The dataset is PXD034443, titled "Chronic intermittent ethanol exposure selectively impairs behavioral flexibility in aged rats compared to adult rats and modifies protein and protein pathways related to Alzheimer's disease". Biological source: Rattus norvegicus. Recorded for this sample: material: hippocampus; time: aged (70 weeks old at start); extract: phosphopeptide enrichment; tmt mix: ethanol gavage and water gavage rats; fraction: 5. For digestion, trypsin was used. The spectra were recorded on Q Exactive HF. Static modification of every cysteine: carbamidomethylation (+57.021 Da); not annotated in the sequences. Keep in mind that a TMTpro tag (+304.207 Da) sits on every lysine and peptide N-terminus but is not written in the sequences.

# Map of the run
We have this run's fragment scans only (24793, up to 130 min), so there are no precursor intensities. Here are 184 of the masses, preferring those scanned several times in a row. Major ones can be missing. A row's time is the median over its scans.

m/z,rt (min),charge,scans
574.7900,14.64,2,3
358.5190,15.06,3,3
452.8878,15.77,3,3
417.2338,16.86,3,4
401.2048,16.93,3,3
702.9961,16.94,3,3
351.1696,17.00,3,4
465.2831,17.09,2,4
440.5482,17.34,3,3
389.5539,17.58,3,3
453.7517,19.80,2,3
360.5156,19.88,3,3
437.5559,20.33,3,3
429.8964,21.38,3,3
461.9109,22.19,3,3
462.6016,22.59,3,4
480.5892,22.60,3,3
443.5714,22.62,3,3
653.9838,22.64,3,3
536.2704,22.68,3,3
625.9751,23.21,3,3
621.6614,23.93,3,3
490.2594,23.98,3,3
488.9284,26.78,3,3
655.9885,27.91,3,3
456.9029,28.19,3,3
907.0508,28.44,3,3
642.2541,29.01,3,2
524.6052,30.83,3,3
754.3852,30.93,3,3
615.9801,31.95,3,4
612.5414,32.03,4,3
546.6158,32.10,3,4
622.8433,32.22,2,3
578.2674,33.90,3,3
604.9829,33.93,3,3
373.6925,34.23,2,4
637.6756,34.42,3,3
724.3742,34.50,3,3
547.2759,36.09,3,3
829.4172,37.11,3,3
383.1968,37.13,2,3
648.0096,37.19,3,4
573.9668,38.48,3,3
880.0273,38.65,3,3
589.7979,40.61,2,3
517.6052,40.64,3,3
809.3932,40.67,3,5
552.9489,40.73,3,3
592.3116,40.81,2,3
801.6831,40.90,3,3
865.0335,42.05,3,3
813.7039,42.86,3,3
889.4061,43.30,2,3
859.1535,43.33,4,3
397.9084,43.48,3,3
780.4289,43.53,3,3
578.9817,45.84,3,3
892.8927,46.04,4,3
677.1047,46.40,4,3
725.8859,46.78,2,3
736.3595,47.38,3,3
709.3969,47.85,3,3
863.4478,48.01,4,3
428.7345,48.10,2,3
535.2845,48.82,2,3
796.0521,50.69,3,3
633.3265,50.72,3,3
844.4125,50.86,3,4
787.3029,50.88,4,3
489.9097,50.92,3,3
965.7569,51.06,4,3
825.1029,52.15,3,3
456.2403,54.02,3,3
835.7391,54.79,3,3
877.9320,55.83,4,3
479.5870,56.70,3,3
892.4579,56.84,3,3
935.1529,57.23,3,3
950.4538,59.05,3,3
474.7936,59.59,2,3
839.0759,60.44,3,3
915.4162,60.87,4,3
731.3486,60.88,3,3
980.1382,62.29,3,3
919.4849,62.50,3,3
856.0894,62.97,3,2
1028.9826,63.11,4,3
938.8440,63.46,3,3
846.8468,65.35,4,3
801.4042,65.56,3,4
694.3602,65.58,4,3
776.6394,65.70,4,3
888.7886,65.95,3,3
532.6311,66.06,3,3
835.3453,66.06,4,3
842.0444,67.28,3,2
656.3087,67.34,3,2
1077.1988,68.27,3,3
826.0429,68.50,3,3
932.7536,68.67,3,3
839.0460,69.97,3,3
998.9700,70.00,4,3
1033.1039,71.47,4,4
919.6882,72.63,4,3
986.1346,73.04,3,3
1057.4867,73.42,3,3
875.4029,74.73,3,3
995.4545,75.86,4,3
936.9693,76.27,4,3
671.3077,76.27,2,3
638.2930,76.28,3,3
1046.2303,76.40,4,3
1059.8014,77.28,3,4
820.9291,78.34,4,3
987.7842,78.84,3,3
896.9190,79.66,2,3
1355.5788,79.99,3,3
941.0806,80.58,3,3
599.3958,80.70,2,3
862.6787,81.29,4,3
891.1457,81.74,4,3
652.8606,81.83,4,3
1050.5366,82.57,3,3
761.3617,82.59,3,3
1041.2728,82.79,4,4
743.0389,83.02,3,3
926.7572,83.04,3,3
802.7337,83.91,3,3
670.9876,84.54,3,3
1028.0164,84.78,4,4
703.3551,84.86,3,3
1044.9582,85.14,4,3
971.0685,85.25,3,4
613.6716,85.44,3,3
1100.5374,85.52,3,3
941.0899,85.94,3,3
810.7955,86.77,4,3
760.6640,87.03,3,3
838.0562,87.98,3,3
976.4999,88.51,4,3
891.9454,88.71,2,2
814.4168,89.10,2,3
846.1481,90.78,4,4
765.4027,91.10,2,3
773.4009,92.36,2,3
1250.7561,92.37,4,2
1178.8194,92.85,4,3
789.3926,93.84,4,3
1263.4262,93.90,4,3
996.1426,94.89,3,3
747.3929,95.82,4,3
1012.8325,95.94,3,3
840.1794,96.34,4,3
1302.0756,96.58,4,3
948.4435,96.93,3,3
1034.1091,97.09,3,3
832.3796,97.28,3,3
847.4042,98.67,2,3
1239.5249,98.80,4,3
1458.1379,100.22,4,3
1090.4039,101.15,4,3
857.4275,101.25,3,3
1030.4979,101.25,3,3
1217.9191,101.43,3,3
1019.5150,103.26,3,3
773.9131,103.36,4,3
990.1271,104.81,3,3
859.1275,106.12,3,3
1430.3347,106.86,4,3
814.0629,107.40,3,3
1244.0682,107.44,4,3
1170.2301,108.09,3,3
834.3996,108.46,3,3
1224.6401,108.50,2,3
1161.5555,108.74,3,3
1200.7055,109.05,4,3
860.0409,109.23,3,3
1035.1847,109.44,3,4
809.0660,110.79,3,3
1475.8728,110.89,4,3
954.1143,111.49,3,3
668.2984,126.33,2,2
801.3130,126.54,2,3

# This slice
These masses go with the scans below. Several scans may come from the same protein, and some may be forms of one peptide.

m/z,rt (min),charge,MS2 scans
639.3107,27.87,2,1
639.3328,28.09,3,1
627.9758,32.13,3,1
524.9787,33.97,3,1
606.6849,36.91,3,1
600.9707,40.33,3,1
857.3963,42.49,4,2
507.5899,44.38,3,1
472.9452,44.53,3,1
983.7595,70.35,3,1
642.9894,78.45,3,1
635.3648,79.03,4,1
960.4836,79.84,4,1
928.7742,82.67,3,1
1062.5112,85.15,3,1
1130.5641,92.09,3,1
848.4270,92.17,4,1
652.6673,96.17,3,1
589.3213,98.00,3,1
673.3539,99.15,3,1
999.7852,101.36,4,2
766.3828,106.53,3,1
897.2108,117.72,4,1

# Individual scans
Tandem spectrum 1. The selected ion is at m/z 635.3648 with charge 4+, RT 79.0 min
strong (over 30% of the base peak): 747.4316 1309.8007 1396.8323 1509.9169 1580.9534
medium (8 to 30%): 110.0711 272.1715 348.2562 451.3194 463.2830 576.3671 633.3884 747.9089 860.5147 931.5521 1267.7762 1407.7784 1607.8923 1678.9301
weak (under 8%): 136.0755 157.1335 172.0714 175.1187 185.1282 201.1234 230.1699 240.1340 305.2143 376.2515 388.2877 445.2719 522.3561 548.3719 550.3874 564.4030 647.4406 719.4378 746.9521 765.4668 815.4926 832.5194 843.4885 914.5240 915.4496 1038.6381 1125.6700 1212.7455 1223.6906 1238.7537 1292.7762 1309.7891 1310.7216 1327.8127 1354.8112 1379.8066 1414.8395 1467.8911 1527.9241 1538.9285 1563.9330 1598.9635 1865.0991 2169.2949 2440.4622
Top candidate: ASIGNIALSPSPVRKS(+79.97)PR (prob. 0.90); ASIGNIALSPS(+79.97)PVRKSPR (prob. 0.10)
Too few site-determining ions to place the modification firmly.
Source protein: SH3-containing GRB2-like protein 3-interacting protein 1 (Sgip1, P0DJJ3)
Annotation for the first candidate: internal-IA-CO 157.13 | internal-GN 172.07 | y1 175.12 | internal-IA 185.13 | internal-SI 201.12 | y2 272.17 | intact tag 305.21 | a1 348.26 | b1 376.25 | b2-H2O 445.27 | b2 463.28 | a3 548.37 | b3 576.37 | b4 633.39 | a5 719.44 | b5 747.43 | y10^2 747.91 | a6 832.52 | b6-NH3 843.49 | b6 860.51 | b7-NH3 914.52 | b7 931.55 | y8-H3PO4 1212.75 | y7 1223.69 | y9-H3PO4 1309.80 | y8 1310.72 | y10-H3PO4 1396.83 | y9 1407.78 | y11-H3PO4 1509.92 | y12-H3PO4 1580.95 | y11 1607.89 | y12 1678.93 | y15-H3PO4 1865.10 | b16-H3PO4 2169.29

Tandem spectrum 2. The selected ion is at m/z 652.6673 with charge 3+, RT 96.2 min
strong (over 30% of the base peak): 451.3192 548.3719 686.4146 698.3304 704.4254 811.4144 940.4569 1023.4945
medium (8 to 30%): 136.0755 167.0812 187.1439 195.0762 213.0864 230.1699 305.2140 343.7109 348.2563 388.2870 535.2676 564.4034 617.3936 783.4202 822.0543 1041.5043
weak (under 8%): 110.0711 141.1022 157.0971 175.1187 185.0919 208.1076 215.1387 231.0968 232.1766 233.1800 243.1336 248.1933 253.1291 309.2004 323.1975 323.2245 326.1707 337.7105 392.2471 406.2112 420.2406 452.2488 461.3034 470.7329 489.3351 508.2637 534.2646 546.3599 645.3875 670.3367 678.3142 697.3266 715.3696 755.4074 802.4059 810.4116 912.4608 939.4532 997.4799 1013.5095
Top candidate: DDYLETLSS(+79.97)PK (prob. 0.99)
Source protein: SH3-containing GRB2-like protein 3-interacting protein 1 (Sgip1, P0DJJ3)
Annotation: immonium Y 136.08 | internal-TL-CO 187.14 | internal-ET-H2O 213.09 | internal-TL 215.14 | internal-ET 231.10 | internal-LE 243.13 | intact tag 305.21 | y3-H3PO4^2 309.20 | a1 392.25 | b1 420.24 | y1 451.32 | b2 535.27 | y2 548.37 | y3-H3PO4 617.39 | a3 670.34 | b3 698.33 | y4-H3PO4 704.43 | y3 715.37 | a4 783.42 | y4 802.41 | b4 811.41 | a5 912.46 | b5 940.46 | a6 1013.51 | b6-H2O 1023.49 | b6 1041.50

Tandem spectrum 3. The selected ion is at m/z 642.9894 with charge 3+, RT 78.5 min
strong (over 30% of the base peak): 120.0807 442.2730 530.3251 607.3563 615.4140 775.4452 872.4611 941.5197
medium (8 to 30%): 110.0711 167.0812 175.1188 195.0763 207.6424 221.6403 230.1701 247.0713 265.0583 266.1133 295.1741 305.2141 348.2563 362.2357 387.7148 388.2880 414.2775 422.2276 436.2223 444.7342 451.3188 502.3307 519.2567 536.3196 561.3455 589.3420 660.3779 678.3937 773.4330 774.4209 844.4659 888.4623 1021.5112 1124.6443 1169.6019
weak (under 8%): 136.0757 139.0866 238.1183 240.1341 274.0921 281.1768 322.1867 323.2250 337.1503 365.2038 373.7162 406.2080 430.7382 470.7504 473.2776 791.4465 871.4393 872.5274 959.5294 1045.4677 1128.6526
Top candidate: HFANNPS(+79.97)PAALTFR (prob. 0.99)
Source protein: SH3-containing GRB2-like protein 3-interacting protein 1 (Sgip1, P0DJJ3)
Annotation: immonium H 110.07 | immonium F 120.08 | y1 175.12 | b1^2 221.64 | internal-PAA 240.13 | internal-PS(+79.97) 265.06 | b2^2 295.17 | intact tag 305.21 | y2 322.19 | b4^2 387.71 | y3-NH3 406.21 | a1 414.28 | b5-NH3^2 436.22 | b1 442.27 | b5^2 444.73 | y4 536.32 | a2 561.35 | b2 589.34 | y5 607.36 | b3 660.38 | y6 678.39 | b4 774.42 | y7 775.45 | y8-H3PO4 844.47 | b5-NH3 871.44 | b5 888.46 | y9-H3PO4 941.52 | y11-H3PO4 1169.60

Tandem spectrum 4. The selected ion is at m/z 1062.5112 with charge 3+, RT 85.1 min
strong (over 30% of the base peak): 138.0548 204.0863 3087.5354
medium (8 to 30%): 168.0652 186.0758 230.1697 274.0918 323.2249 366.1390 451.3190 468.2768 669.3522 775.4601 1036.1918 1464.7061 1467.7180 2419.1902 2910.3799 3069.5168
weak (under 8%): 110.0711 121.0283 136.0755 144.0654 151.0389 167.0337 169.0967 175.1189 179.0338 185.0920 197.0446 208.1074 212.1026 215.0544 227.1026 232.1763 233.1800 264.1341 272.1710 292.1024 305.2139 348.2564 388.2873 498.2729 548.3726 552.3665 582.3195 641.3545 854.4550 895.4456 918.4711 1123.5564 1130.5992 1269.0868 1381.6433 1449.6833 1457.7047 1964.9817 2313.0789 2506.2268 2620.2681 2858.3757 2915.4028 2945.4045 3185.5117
Top candidate: YNSPELDEEGYSIRPEEPGS(+79.97)TK (prob. 0.95)
Source protein: SH3-containing GRB2-like protein 3-interacting protein 1 (Sgip1, P0DJJ3)
Annotation: immonium Y 136.08 | intact tag 305.21 | y1 451.32 | b1 468.28 | y2 552.37 | b2 582.32 | a3 641.35 | b3 669.35 | y5-H3PO4 775.46 | b5 895.45 | y14-H3PO4^2 918.47 | b7 1123.56 | y8-H3PO4 1130.60 | b9 1381.64 | y15-H3PO4 1964.98 | b17 2313.08 | y19-H3PO4 2419.19 | y20-H3PO4 2506.23 | y21-H3PO4 2620.27 | p 3185.51

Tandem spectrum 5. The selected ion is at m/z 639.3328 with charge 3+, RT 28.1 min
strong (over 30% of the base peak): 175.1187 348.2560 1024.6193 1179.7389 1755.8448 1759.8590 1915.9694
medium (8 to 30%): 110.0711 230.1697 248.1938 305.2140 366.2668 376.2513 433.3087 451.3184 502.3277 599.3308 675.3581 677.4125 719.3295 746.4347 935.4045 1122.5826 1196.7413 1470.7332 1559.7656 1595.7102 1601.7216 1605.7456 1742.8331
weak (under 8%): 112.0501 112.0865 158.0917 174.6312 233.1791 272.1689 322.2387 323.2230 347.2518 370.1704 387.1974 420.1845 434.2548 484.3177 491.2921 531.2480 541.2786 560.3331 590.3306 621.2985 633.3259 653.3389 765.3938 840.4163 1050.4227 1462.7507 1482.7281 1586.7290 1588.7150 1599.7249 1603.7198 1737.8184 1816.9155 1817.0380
Top candidate: EKDTDSTGSPDR (prob. 0.90)
Source protein: SH3-containing GRB2-like protein 3-interacting protein 1 (Sgip1, P0DJJ3)
Annotation: immonium R-NH3 112.09 | y1-NH3 158.09 | y1 175.12 | intact tag 305.21 | y3-NH3 370.17 | y3 387.20 | b1 434.25 | b3^2 491.29 | y5 531.25 | b5-H2O^2 590.33 | b5^2 599.33 | p-H2O^3 633.33 | y7 719.33 | b9^2 765.39 | y9 935.40 | y10 1050.42 | y11 1482.73 | p 1915.97

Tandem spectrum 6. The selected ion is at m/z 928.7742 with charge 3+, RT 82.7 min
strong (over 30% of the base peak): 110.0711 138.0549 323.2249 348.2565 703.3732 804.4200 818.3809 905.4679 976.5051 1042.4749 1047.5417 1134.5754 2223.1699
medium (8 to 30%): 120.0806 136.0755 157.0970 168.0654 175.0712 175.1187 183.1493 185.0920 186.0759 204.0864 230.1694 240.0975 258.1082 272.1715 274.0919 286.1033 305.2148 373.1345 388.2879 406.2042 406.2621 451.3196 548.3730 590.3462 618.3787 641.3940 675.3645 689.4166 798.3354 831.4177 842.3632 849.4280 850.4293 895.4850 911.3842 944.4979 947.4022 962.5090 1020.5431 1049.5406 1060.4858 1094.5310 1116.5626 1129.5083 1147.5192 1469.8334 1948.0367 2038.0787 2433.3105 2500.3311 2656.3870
Top candidate: AES(+79.97)TSSISSTN(+0.98)SLSAATTPTVGSSR (prob. 0.80); AES(+79.97)TSSISSTNSLSAATTPTVGSSR with an M+1 precursor (prob. 0.05)
A deamidated peptide is hard to tell from a heavier isotope of the unmodified one.
Source protein: a variant or close relative of SH3-containing GRB2-like protein 3-interacting protein 1 (Sgip1, P0DJJ3)
Annotation for the first candidate: internal-VG 157.10 | internal-SS 175.07 | y1 175.12 | intact tag 305.21 | a1 348.26 | y4 406.20 | b4-H3PO4 675.36 | y7 703.37 | y8 804.42 | b5-H2O 842.36 | b6-H3PO4 849.43 | b6-H3PO4 iso1 850.43 | y9 905.47 | b6 947.40 | b7-H3PO4 962.51 | y10 976.51 | b7-H2O 1042.47 | y11 1047.54 | b8-H3PO4 1049.54 | b7 1060.49 | y12-H2O 1116.56 | b8-H2O 1129.51 | y12 1134.58 | b8 1147.52

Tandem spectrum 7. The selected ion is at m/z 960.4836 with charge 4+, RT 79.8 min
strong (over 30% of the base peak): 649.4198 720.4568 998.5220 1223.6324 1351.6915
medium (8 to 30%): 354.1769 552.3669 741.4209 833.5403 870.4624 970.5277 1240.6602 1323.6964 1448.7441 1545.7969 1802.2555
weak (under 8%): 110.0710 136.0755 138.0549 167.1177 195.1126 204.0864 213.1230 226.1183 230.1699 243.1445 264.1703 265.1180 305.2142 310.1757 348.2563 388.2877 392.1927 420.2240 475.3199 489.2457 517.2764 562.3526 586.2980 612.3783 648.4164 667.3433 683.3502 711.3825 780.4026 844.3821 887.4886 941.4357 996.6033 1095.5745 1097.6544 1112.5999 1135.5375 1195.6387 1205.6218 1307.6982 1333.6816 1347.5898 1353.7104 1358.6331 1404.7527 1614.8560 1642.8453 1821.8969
Top candidate: GLHEEQPQQPPPPPPQS(+79.97)PEEGTTYIAPTK (prob. 0.90); GLHEEQPQQPPPPPPQSPEEGT(+79.97)TYIAPTK (prob. 0.05)
Too few site-determining ions to place the modification firmly.
Source protein: Mineralocorticoid receptor (Nr3c2, P22199)
Annotation for the first candidate: immonium H 110.07 | immonium Y 136.08 | internal-PP-CO 167.12 | internal-PP 195.11 | internal-QP 226.12 | internal-TY 265.12 | intact tag 305.21 | internal-QPQ 354.18 | internal-QPPP 420.22 | b2 475.32 | internal-PPPPQ 517.28 | y2 552.37 | b3 612.38 | y3 649.42 | b9-H2O^2 667.34 | y4 720.46 | b4 741.42 | y5 833.54 | b5 870.46 | a6 970.53 | y6 996.60 | b6 998.52 | b7 1095.57 | y7 1097.65 | y20-H3PO4^2 1195.64 | b8-H2O 1205.62 | b8 1223.63 | y22-H3PO4^2 1323.70 | b9-H2O 1333.68 | b9 1351.69 | b10 1448.74 | b11 1545.80 | a12 1614.86 | b12 1642.85

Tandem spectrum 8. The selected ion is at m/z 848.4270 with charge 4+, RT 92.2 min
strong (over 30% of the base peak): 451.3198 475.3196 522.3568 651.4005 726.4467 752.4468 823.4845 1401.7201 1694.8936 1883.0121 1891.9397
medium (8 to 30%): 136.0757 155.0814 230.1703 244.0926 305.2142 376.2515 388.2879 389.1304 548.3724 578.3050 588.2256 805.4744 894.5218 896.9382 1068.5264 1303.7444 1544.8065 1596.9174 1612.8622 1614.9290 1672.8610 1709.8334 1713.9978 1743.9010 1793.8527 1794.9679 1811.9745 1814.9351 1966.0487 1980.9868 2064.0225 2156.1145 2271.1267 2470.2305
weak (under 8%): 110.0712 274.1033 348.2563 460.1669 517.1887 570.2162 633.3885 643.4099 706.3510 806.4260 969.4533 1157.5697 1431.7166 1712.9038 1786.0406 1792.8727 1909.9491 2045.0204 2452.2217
Top candidate: AVPAT(+79.97)PPRTGS(+79.97)PLTVATGNDQAATEAK with an M+1 precursor (prob. 0.55); AVPAT(+79.97)PPRT(+79.97)GSPLTVATGN(+0.98)DQAATEAK (prob. 0.30); AVPAT(+79.97)PPRT(+79.97)GSPLTVATGNDQAATEAK with an M+1 precursor (prob. 0.05)
Source protein: SH3-containing GRB2-like protein 3-interacting protein 1 (Sgip1, P0DJJ3)
Annotation for the first candidate: internal-DQ 244.09 | intact tag 305.21 | a1 348.26 | b1 376.25 | y1 451.32 | b2 475.32 | y2 522.36 | y3-H2O 633.39 | b4 643.41 | y3 651.40 | b5-H3PO4 726.45 | y4 752.45 | y5-H2O 805.47 | y5 823.48 | y6 894.52 | b14-H2O^2 896.94 | b11-H3PO4 1401.72 | b13 1709.83 | b14-H3PO4 1712.90 | b14-H2O 1792.87 | b14-NH3 1793.85 | b15-H3PO4 1811.97 | b16-H3PO4 1883.01 | b15-H2O 1891.94 | b15 1909.95 | b16 1980.99 | b17-H2O 2064.02 | y21-NH3 2452.22

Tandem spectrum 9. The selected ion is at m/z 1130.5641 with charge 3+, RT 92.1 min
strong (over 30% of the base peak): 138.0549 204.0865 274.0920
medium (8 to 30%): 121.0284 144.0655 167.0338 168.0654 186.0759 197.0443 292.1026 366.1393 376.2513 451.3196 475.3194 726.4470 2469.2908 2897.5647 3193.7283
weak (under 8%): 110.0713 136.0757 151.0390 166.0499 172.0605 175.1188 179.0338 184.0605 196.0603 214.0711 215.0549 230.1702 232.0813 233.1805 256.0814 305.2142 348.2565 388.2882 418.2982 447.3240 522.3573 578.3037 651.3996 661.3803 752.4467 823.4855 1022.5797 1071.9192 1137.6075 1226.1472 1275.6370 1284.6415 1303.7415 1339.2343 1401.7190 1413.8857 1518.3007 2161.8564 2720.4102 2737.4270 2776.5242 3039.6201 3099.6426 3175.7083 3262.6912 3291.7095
Top candidate: AVPAT(+79.97)PPRTGSPLTVAT(+79.97)GNDQAATEAK (prob. 0.30); AVPAT(+79.97)PPRTGSPLT(+79.97)VATGNDQAATEAK (prob. 0.25); AVPAT(+79.97)PPRTGS(+79.97)PLTVATGNDQAATEAK (prob. 0.10); AVPATPPRTGS(+79.97)PLTVAT(+79.97)GNDQAATEAK (prob. 0.10)
Too few site-determining ions to place the modification firmly.
Source protein: SH3-containing GRB2-like protein 3-interacting protein 1 (Sgip1, P0DJJ3), if the peptide is right
Annotation for the first candidate: intact tag 305.21 | a1 348.26 | b1 376.25 | a2 447.32 | y1 451.32 | b2 475.32 | y2 522.36 | y3 651.40 | b11-H3PO4^2 661.38 | b5-H3PO4 726.45 | y4 752.45 | y5 823.49 | y7 1022.58 | y8 1137.61 | b11-H2O 1401.72

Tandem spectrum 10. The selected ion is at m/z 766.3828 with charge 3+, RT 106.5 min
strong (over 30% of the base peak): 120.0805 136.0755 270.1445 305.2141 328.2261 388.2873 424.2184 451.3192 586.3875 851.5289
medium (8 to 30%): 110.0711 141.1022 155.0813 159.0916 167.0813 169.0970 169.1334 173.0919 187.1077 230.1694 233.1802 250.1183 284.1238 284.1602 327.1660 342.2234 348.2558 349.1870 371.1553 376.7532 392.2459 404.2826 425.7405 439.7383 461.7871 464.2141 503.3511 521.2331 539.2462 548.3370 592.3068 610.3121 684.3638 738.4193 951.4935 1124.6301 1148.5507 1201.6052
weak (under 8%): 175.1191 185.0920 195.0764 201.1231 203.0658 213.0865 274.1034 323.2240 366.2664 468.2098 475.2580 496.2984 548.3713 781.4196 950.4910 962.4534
Top candidate: VVT(+79.97)PPAASDIPADSPAPGPPG (prob. 0.99)
Source protein: SH3-containing GRB2-like protein 3-interacting protein 1 (Sgip1, P0DJJ3)
Annotation: y2-H2O 155.08 | y2 173.09 | y3 270.14 | internal-ASD 274.10 | internal-PAD 284.12 | intact tag 305.21 | y4 327.17 | internal-PGPP 349.19 | internal-PADS 371.16 | b1 404.28 | y5 424.22 | internal-PADSP 468.21 | b2 503.35 | internal-PPAASD 539.25 | b3-H3PO4 586.39 | y7 592.31 | b3 684.36 | b4 781.42 | b6-H3PO4 851.53 | y11 962.45 | b9-H3PO4 1124.63

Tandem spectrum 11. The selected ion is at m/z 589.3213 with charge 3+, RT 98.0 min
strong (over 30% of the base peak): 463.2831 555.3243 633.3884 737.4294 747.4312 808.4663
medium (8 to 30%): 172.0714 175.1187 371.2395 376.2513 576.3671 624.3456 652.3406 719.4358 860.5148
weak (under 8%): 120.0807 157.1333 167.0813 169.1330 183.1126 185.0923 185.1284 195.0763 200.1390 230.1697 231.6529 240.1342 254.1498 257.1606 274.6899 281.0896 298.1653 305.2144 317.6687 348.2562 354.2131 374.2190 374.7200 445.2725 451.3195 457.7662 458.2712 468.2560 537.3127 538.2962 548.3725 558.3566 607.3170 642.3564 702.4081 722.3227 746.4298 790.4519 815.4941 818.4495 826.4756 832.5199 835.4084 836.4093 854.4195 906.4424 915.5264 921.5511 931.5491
Relative to scan 1, this peptide measures about 772.49 Da lighter. The peaks in common include that scan's b1, b2, b3, b4, b5, b6, b7 and y1. Shifted by that mass: that scan's y11 to 835.41 (y7 here), y12 to 906.44 (y8 here).
Top candidate: ASIGNIALS(+79.97)PSPVR (prob. 0.99)
Source protein: SH3-containing GRB2-like protein 3-interacting protein 1 (Sgip1, P0DJJ3)
Annotation: internal-IA-CO 157.13 | internal-PS-H2O 167.08 | internal-GN 172.07 | y1 175.12 | internal-PS 185.09 | internal-IA 185.13 | y2-NH3 257.16 | internal-LS(+79.97) 281.09 | intact tag 305.21 | a1 348.26 | y3-NH3 354.21 | y3 371.24 | b1 376.25 | b2-H2O 445.27 | y4 458.27 | b2 463.28 | y5-H2O 537.31 | y5-NH3 538.30 | a3 548.37 | y5 555.32 | b3-H2O 558.36 | b3 576.37 | y6-H3PO4 624.35 | b4 633.39 | y12^2 652.34 | a5 719.44 | y6 722.32 | y7-H3PO4 737.43 | b5 747.43 | y8-H3PO4 808.47 | a6 832.52 | y7 835.41 | b6 860.51 | y8 906.44 | y9-H3PO4 921.55 | b7 931.55

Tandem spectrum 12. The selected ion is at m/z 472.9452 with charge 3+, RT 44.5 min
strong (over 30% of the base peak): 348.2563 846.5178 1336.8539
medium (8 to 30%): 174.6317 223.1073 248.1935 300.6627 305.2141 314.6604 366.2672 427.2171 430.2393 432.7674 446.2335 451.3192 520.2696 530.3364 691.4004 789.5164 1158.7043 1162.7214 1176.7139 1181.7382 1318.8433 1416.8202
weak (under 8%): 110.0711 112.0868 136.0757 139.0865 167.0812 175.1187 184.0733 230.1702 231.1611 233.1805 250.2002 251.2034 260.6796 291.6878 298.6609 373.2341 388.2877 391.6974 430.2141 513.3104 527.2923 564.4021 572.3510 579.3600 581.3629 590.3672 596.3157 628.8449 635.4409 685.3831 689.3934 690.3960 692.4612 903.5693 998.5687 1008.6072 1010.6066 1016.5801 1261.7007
Top candidate: RS(+79.97)PGAIK (prob. 0.99)
Source protein: SH3-containing GRB2-like protein 3-interacting protein 1 (Sgip1, P0DJJ3)
Annotation: immonium R-NH3 112.09 | b1^2 231.16 | intact tag 305.21 | b2^2 314.66 | b4^2 391.70 | b5^2 427.22 | y1 451.32 | b2-H3PO4 530.34 | y2 564.40 | y3 635.44 | y4 692.46 | y5 789.52 | p 1416.82

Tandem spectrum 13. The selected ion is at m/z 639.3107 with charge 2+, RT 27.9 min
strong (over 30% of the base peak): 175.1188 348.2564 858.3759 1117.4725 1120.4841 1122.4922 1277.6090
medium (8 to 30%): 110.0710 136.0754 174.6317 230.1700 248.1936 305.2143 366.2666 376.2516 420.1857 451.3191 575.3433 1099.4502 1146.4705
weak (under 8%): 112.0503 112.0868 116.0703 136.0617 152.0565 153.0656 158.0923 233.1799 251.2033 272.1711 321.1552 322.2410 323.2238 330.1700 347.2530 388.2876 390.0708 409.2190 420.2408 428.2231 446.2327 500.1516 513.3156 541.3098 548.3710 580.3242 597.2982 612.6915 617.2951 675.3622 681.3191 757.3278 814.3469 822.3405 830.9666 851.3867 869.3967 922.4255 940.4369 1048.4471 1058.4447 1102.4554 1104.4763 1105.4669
Top candidate: DTCSTAYR (prob. 0.99)
Source protein: Exocyst complex component 4 (Exoc4, Q62824)
Annotation: immonium R-NH3 112.09 | immonium Y 136.08 | y1-NH3 158.09 | y1 175.12 | intact tag 305.21 | y2-NH3 321.16 | y3 409.22 | b1 420.24 | y5 597.30 | b3 681.32 | y6 757.33 | b5-H2O 851.39 | y7 858.38 | b5 869.40 | b6-H2O 922.43 | b6 940.44 | p 1277.61

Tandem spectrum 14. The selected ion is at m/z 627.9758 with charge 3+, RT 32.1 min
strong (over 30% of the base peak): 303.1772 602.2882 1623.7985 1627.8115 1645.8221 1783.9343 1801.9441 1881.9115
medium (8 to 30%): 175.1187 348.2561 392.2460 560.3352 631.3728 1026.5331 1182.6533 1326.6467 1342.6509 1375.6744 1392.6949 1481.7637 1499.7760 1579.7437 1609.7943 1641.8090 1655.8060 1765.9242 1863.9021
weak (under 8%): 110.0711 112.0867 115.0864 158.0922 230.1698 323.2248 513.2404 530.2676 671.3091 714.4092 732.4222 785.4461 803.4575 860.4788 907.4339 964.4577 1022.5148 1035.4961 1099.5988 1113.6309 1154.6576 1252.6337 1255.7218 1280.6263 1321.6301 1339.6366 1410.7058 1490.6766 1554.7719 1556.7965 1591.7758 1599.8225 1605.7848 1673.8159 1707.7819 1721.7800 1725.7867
Top candidate: SPAATAGPRS(+79.97)PSDGAR (prob. 0.99)
Source protein: Double C2-like domain-containing protein beta (Doc2b, P70610)
Annotation: immonium R-NH3 112.09 | y1-NH3 158.09 | y1 175.12 | y3 303.18 | b1 392.25 | b3 560.34 | y6 602.29 | b4 631.37 | y7-H3PO4 671.31 | b5-H2O 714.41 | b5 732.42 | b6-H2O 785.45 | b6 803.46 | b7 860.48 | b9 1113.63 | b10-H3PO4 1182.65 | a10 1252.63 | b10 1280.63 | y15-H3PO4 1392.69 | b13-H3PO4 1481.76 | y15 1490.68 | b13 1579.74 | p 1881.91

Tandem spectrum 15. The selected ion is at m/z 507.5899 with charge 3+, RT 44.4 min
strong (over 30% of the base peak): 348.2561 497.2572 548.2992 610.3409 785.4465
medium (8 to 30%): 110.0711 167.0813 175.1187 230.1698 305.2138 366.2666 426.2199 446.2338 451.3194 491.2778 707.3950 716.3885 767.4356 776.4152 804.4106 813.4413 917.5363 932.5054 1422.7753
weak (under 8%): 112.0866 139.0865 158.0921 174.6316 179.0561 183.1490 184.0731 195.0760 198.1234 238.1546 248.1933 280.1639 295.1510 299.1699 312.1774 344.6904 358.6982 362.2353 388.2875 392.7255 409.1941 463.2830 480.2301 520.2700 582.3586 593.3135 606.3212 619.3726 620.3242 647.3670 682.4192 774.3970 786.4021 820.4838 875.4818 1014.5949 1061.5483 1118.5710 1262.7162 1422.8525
Top candidate: GEGVS(+79.97)PLANHR (prob. 0.99)
Source protein: peptidylprolyl isomerase (Nktr, A0A8I6A540)
Annotation: immonium H 110.07 | immonium R-NH3 112.09 | y1-NH3 158.09 | y1 175.12 | y2-NH3 295.15 | internal-LAN 299.17 | intact tag 305.21 | y2 312.18 | b1 362.24 | y3-NH3 409.19 | y3 426.22 | a2 463.28 | y4-NH3 480.23 | b2 491.28 | y4 497.26 | b3 548.30 | y5-NH3 593.31 | y5 610.34 | a4 619.37 | b4 647.37 | y6 707.40 | b5-H3PO4 716.39 | y7-H3PO4 776.42 | b6-H3PO4 813.44 | y8-H3PO4 875.48 | y9-H3PO4 932.51 | y10-H3PO4 1061.55

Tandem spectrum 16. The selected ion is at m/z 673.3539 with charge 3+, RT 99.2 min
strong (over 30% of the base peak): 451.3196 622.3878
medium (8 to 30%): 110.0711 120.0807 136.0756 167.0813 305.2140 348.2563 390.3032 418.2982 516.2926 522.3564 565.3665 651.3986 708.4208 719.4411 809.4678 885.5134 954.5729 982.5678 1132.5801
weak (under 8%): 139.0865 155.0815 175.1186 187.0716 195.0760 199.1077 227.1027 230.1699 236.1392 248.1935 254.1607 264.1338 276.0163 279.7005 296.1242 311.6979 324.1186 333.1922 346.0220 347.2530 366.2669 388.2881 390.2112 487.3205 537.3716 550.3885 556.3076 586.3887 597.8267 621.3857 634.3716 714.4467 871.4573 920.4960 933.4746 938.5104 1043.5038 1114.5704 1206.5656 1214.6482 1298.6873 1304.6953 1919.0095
Top candidate: LFGPPS(+79.97)PETGEAK (prob. 0.99)
Source protein: PR/SET domain 8 (Prdm8, D4A123)
Annotation: immonium F 120.08 | internal-GP 155.08 | internal-GE 187.07 | internal-PE-CO 199.11 | internal-PE 227.10 | intact tag 305.21 | a1 390.30 | b1 418.30 | y1 451.32 | y2 522.36 | a2 537.37 | b2 565.37 | b3 622.39 | y3-NH3 634.37 | y3 651.40 | y4 708.42 | b4 719.44 | y5 809.47 | b6-H3PO4 885.51 | y6-H2O 920.50 | y6 938.51 | b7-H3PO4 982.57 | y10-H3PO4 1298.69

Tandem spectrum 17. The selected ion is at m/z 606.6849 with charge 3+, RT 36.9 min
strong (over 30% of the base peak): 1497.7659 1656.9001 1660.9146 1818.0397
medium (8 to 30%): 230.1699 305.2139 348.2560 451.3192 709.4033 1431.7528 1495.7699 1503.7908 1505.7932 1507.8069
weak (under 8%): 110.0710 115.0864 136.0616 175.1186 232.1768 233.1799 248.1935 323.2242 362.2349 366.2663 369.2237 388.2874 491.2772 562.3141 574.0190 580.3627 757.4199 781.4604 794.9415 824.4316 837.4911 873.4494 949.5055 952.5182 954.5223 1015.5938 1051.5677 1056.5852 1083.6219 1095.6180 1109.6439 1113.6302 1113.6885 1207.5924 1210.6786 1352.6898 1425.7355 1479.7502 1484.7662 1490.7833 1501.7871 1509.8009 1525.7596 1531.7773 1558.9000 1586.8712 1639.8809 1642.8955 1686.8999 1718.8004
Top candidate: GEAKDEEK (prob. 0.90)
Source protein: KH RNA binding domain containing, signal transduction associated 3 (Khdrbs3, A0ABK0LBZ8)
Annotation: intact tag 305.21 | b1 362.23 | y1 451.32 | b2 491.28 | b3 562.31 | y2 580.36 | y3 709.40 | y4 824.43 | b5 1109.64 | p 1818.04

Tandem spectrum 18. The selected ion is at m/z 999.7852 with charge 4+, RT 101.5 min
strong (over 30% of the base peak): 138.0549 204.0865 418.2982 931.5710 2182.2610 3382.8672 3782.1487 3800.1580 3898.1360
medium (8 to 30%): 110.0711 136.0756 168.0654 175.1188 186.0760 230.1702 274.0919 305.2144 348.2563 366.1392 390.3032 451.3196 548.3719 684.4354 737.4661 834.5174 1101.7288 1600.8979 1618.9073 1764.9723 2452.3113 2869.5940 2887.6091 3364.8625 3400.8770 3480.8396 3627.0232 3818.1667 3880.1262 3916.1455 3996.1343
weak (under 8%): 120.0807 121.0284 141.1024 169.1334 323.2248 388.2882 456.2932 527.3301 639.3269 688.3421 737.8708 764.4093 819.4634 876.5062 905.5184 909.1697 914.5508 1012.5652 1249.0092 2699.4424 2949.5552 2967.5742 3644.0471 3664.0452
Top candidate: LPPGKPGVGDVSRPFS(+79.97)PPIHSSS(+79.97)PPPIAPLAR (prob. 0.50); LPPGKPGVGDVSRPFS(+79.97)PPIHS(+79.97)SSPPPIAPLAR (prob. 0.20); LPPGKPGVGDVSRPFS(+79.97)PPIHSS(+79.97)SPPPIAPLAR (prob. 0.15)
Too few site-determining ions to place the modification firmly.
Source protein: SH3-containing GRB2-like protein 3-interacting protein 1 (Sgip1, P0DJJ3), if the peptide is right
Annotation for the first candidate: immonium H 110.07 | immonium F 120.08 | y1 175.12 | intact tag 305.21 | a1 390.30 | b1 418.30 | y4 456.29 | y5 527.33 | internal-PPGK 684.44 | y7 737.47 | y8 834.52 | y9-NH3 914.55 | y9 931.57 | b5 1101.73 | y16-H3PO4 1618.91 | b16-H3PO4 2182.26 | b23-H3PO4 2967.57 | y31-H3PO4 3480.84 | p 3996.13

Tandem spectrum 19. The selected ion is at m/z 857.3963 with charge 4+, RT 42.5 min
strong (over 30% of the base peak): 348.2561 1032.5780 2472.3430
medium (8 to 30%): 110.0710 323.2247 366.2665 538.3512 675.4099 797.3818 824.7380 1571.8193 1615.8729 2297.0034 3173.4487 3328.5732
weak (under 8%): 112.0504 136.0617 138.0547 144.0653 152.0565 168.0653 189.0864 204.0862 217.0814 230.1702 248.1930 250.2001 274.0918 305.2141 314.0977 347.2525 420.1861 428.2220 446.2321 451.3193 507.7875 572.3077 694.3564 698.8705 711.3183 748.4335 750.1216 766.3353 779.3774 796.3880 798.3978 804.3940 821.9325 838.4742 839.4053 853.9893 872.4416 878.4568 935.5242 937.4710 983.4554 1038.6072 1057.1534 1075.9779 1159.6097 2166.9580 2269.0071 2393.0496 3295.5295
Top candidate: DTDSTGSPDRDGMQPS(+79.97)PHEPPYHSK (prob. 0.35); DTDSTGS(+79.97)PDRDGMQPSPHEPPYHSK (prob. 0.25); DTDS(+79.97)TGSPDRDGMQPSPHEPPYHSK (prob. 0.15); DT(+79.97)DSTGSPDRDGMQPSPHEPPYHSK (prob. 0.10)
Too few site-determining ions to place the modification firmly.
Source protein: SH3-containing GRB2-like protein 3-interacting protein 1 (Sgip1, P0DJJ3)
Annotation for the first candidate: immonium H 110.07 | intact tag 305.21 | y1 451.32 | y6-H2O^2 507.79 | y2 538.35 | y7-H2O^2 572.31 | y3 675.41 | y4 838.47 | y5 935.52 | y6 1032.58 | b19-H3PO4 2297.00

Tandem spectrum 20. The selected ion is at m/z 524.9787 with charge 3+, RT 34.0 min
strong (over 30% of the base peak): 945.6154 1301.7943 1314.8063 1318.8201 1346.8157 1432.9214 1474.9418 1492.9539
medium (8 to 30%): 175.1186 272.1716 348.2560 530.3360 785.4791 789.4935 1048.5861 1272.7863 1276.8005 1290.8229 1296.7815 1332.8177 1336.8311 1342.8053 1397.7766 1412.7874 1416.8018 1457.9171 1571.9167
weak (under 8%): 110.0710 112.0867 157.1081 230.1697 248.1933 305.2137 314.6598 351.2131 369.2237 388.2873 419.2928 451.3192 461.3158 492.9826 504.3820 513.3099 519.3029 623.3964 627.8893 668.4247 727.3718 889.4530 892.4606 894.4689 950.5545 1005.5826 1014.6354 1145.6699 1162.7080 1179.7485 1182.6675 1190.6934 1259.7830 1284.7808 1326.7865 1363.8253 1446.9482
Top candidate: RS(+79.97)PGAIKR (prob. 0.90)
Source protein: SH3-containing GRB2-like protein 3-interacting protein 1 (Sgip1, P0DJJ3)
Annotation: immonium R-NH3 112.09 | y1-H2O 157.11 | y1 175.12 | intact tag 305.21 | b2^2 314.66 | b1 461.32 | p-NH3^3 519.30 | b2-H3PO4 530.34 | y6 945.62 | y7-H3PO4 1014.64

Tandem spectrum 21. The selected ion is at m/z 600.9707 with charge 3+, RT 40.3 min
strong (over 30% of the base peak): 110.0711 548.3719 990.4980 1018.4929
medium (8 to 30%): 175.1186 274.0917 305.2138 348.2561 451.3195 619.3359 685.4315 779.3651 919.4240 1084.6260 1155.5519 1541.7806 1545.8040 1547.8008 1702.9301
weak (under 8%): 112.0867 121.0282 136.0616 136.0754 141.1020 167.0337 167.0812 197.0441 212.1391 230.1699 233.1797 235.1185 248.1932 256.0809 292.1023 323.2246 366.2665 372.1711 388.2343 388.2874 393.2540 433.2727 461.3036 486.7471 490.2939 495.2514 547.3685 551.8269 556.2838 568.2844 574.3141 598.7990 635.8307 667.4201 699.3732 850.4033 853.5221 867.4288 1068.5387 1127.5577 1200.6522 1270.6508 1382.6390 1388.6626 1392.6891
Top candidate: QGECAS(+79.97)VHPK (prob. 0.99)
Source protein: Semaphorin 4B (Sema4b, F1LSV0)
Annotation: immonium H 110.07 | internal-HP 235.12 | intact tag 305.21 | b1 433.27 | y1 451.32 | b2 490.29 | y2 548.37 | b3 619.34 | y9-H3PO4^2 635.83 | y3-H2O 667.42 | y3 685.43 | b4 779.37 | b5 850.40 | y5-H3PO4 853.52 | b6-H3PO4 919.42 | b7-H3PO4 1018.49 | b8-H3PO4 1155.55 | y9-H3PO4 1270.65

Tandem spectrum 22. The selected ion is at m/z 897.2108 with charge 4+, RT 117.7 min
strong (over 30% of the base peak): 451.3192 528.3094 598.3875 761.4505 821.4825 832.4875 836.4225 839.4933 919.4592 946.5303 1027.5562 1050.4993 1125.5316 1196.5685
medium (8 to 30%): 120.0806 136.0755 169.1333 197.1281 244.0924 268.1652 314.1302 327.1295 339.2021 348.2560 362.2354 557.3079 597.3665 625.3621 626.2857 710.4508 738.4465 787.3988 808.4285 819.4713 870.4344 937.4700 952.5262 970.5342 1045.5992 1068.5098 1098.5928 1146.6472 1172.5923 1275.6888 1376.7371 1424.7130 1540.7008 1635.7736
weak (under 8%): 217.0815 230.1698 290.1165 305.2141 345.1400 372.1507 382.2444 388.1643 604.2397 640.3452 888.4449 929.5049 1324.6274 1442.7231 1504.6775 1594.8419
Top candidate: GPS(+79.97)PLTMGAQDTLPVAAAFTETVNAYFK (prob. 0.99)
Source protein: SH3-containing GRB2-like protein 3-interacting protein 1 (Sgip1, P0DJJ3)
Annotation: immonium F 120.08 | immonium Y 136.08 | internal-PV-CO 169.13 | internal-PV 197.13 | internal-DT 217.08 | internal-QD 244.09 | internal-PVA 268.17 | internal-TMG 290.12 | intact tag 305.21 | internal-QDT-H2O 327.13 | internal-PVAA 339.20 | internal-QDT 345.14 | b1 362.24 | internal-GAQD 372.15 | internal-MGAQ 388.16 | y1 451.32 | b3-H3PO4 528.31 | internal-PVAAAF 557.31 | y2 598.39 | b4-H3PO4 625.36 | b3 626.29 | b5-H3PO4 738.45 | y3 761.45 | a5 808.43 | y4 832.49 | b5 836.42 | b6-H3PO4 839.49 | b6-H2O 919.46 | y5-NH3 929.50 | b6 937.47 | y5 946.53 | b7-H3PO4 970.53 | b8-H3PO4 1027.56 | y6 1045.60 | b7-H2O 1050.50 | b7 1068.51 | b9-H3PO4 1098.59 | b8 1125.53 | y7 1146.65 | b9 1196.57 | y8 1275.69 | b10 1324.63 | y9 1376.74 | b12-H3PO4 1442.72 | b12 1540.70 | y11 1594.84 | b13-H2O 1635.77

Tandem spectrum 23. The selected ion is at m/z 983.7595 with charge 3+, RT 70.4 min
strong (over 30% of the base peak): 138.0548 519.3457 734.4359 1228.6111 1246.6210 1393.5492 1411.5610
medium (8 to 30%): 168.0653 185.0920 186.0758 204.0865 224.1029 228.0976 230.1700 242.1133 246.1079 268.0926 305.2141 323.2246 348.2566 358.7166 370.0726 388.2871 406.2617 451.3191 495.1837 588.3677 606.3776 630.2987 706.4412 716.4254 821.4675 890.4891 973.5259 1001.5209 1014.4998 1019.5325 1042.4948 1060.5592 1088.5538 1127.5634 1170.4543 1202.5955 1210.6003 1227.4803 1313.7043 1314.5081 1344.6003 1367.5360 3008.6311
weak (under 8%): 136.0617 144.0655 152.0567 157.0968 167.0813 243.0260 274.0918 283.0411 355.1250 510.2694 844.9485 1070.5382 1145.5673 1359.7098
Top candidate: not identified

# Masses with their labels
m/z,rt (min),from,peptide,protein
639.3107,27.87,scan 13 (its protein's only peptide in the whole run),DTCSTAYR,Exoc4 (rests on one peptide)
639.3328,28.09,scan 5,EKDTDSTGSPDR,Sgip1
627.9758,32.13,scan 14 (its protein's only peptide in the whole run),SPAATAGPRS(+79.97)PSDGAR,Doc2b (rests on one peptide)
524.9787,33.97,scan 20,RS(+79.97)PGAIKR,Sgip1
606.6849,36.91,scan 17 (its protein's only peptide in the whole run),GEAKDEEK,Khdrbs3 (rests on one peptide)
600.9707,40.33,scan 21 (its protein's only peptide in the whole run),QGECAS(+79.97)VHPK,Sema4b (rests on one peptide)
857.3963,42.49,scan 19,DTDSTGSPDRDGMQPS(+79.97)PHEPPYHSK (site uncertain),Sgip1
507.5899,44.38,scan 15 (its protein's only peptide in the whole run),GEGVS(+79.97)PLANHR,Nktr (rests on one peptide)
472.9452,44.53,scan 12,RS(+79.97)PGAIK,Sgip1
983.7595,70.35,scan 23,unknown,-
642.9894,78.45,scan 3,HFANNPS(+79.97)PAALTFR,Sgip1
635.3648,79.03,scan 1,ASIGNIALSPSPVRKS(+79.97)PR (site uncertain),Sgip1
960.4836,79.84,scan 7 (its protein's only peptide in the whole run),GLHEEQPQQPPPPPPQS(+79.97)PEEGTTYIAPTK (site uncertain),Nr3c2 (rests on one peptide)
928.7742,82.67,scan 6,AES(+79.97)TSSISSTN(+0.98)SLSAATTPTVGSSR (uncertain),a variant or close relative of Sgip1
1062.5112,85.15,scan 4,YNSPELDEEGYSIRPEEPGS(+79.97)TK,Sgip1
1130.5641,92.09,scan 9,AVPAT(+79.97)PPRTGSPLTVAT(+79.97)GNDQAATEAK (only a guess),"Sgip1, if the peptide is right"
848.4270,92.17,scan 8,AVPAT(+79.97)PPRTGS(+79.97)PLTVATGNDQAATEAK with an M+1 precursor (modification uncertain),Sgip1
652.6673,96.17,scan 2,DDYLETLSS(+79.97)PK,Sgip1
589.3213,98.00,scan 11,ASIGNIALS(+79.97)PSPVR,Sgip1
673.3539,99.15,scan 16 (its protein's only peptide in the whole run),LFGPPS(+79.97)PETGEAK,Prdm8 (rests on one peptide)
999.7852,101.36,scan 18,LPPGKPGVGDVSRPFS(+79.97)PPIHSSS(+79.97)PPPIAPLAR (uncertain),"Sgip1, if the peptide is right"
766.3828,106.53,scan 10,VVT(+79.97)PPAASDIPADSPAPGPPG,Sgip1
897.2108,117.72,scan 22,GPS(+79.97)PLTMGAQDTLPVAAAFTETVNAYFK,Sgip1

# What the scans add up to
- Scans 1, 2, 3, 4, 5, 6, 8, 10, 11, 12, 19, 20 and 22: 13 peptides of SH3-containing GRB2-like protein 3-interacting protein 1 (Sgip1, P0DJJ3) or of its close relatives. Scans 9 and 18 may belong here too.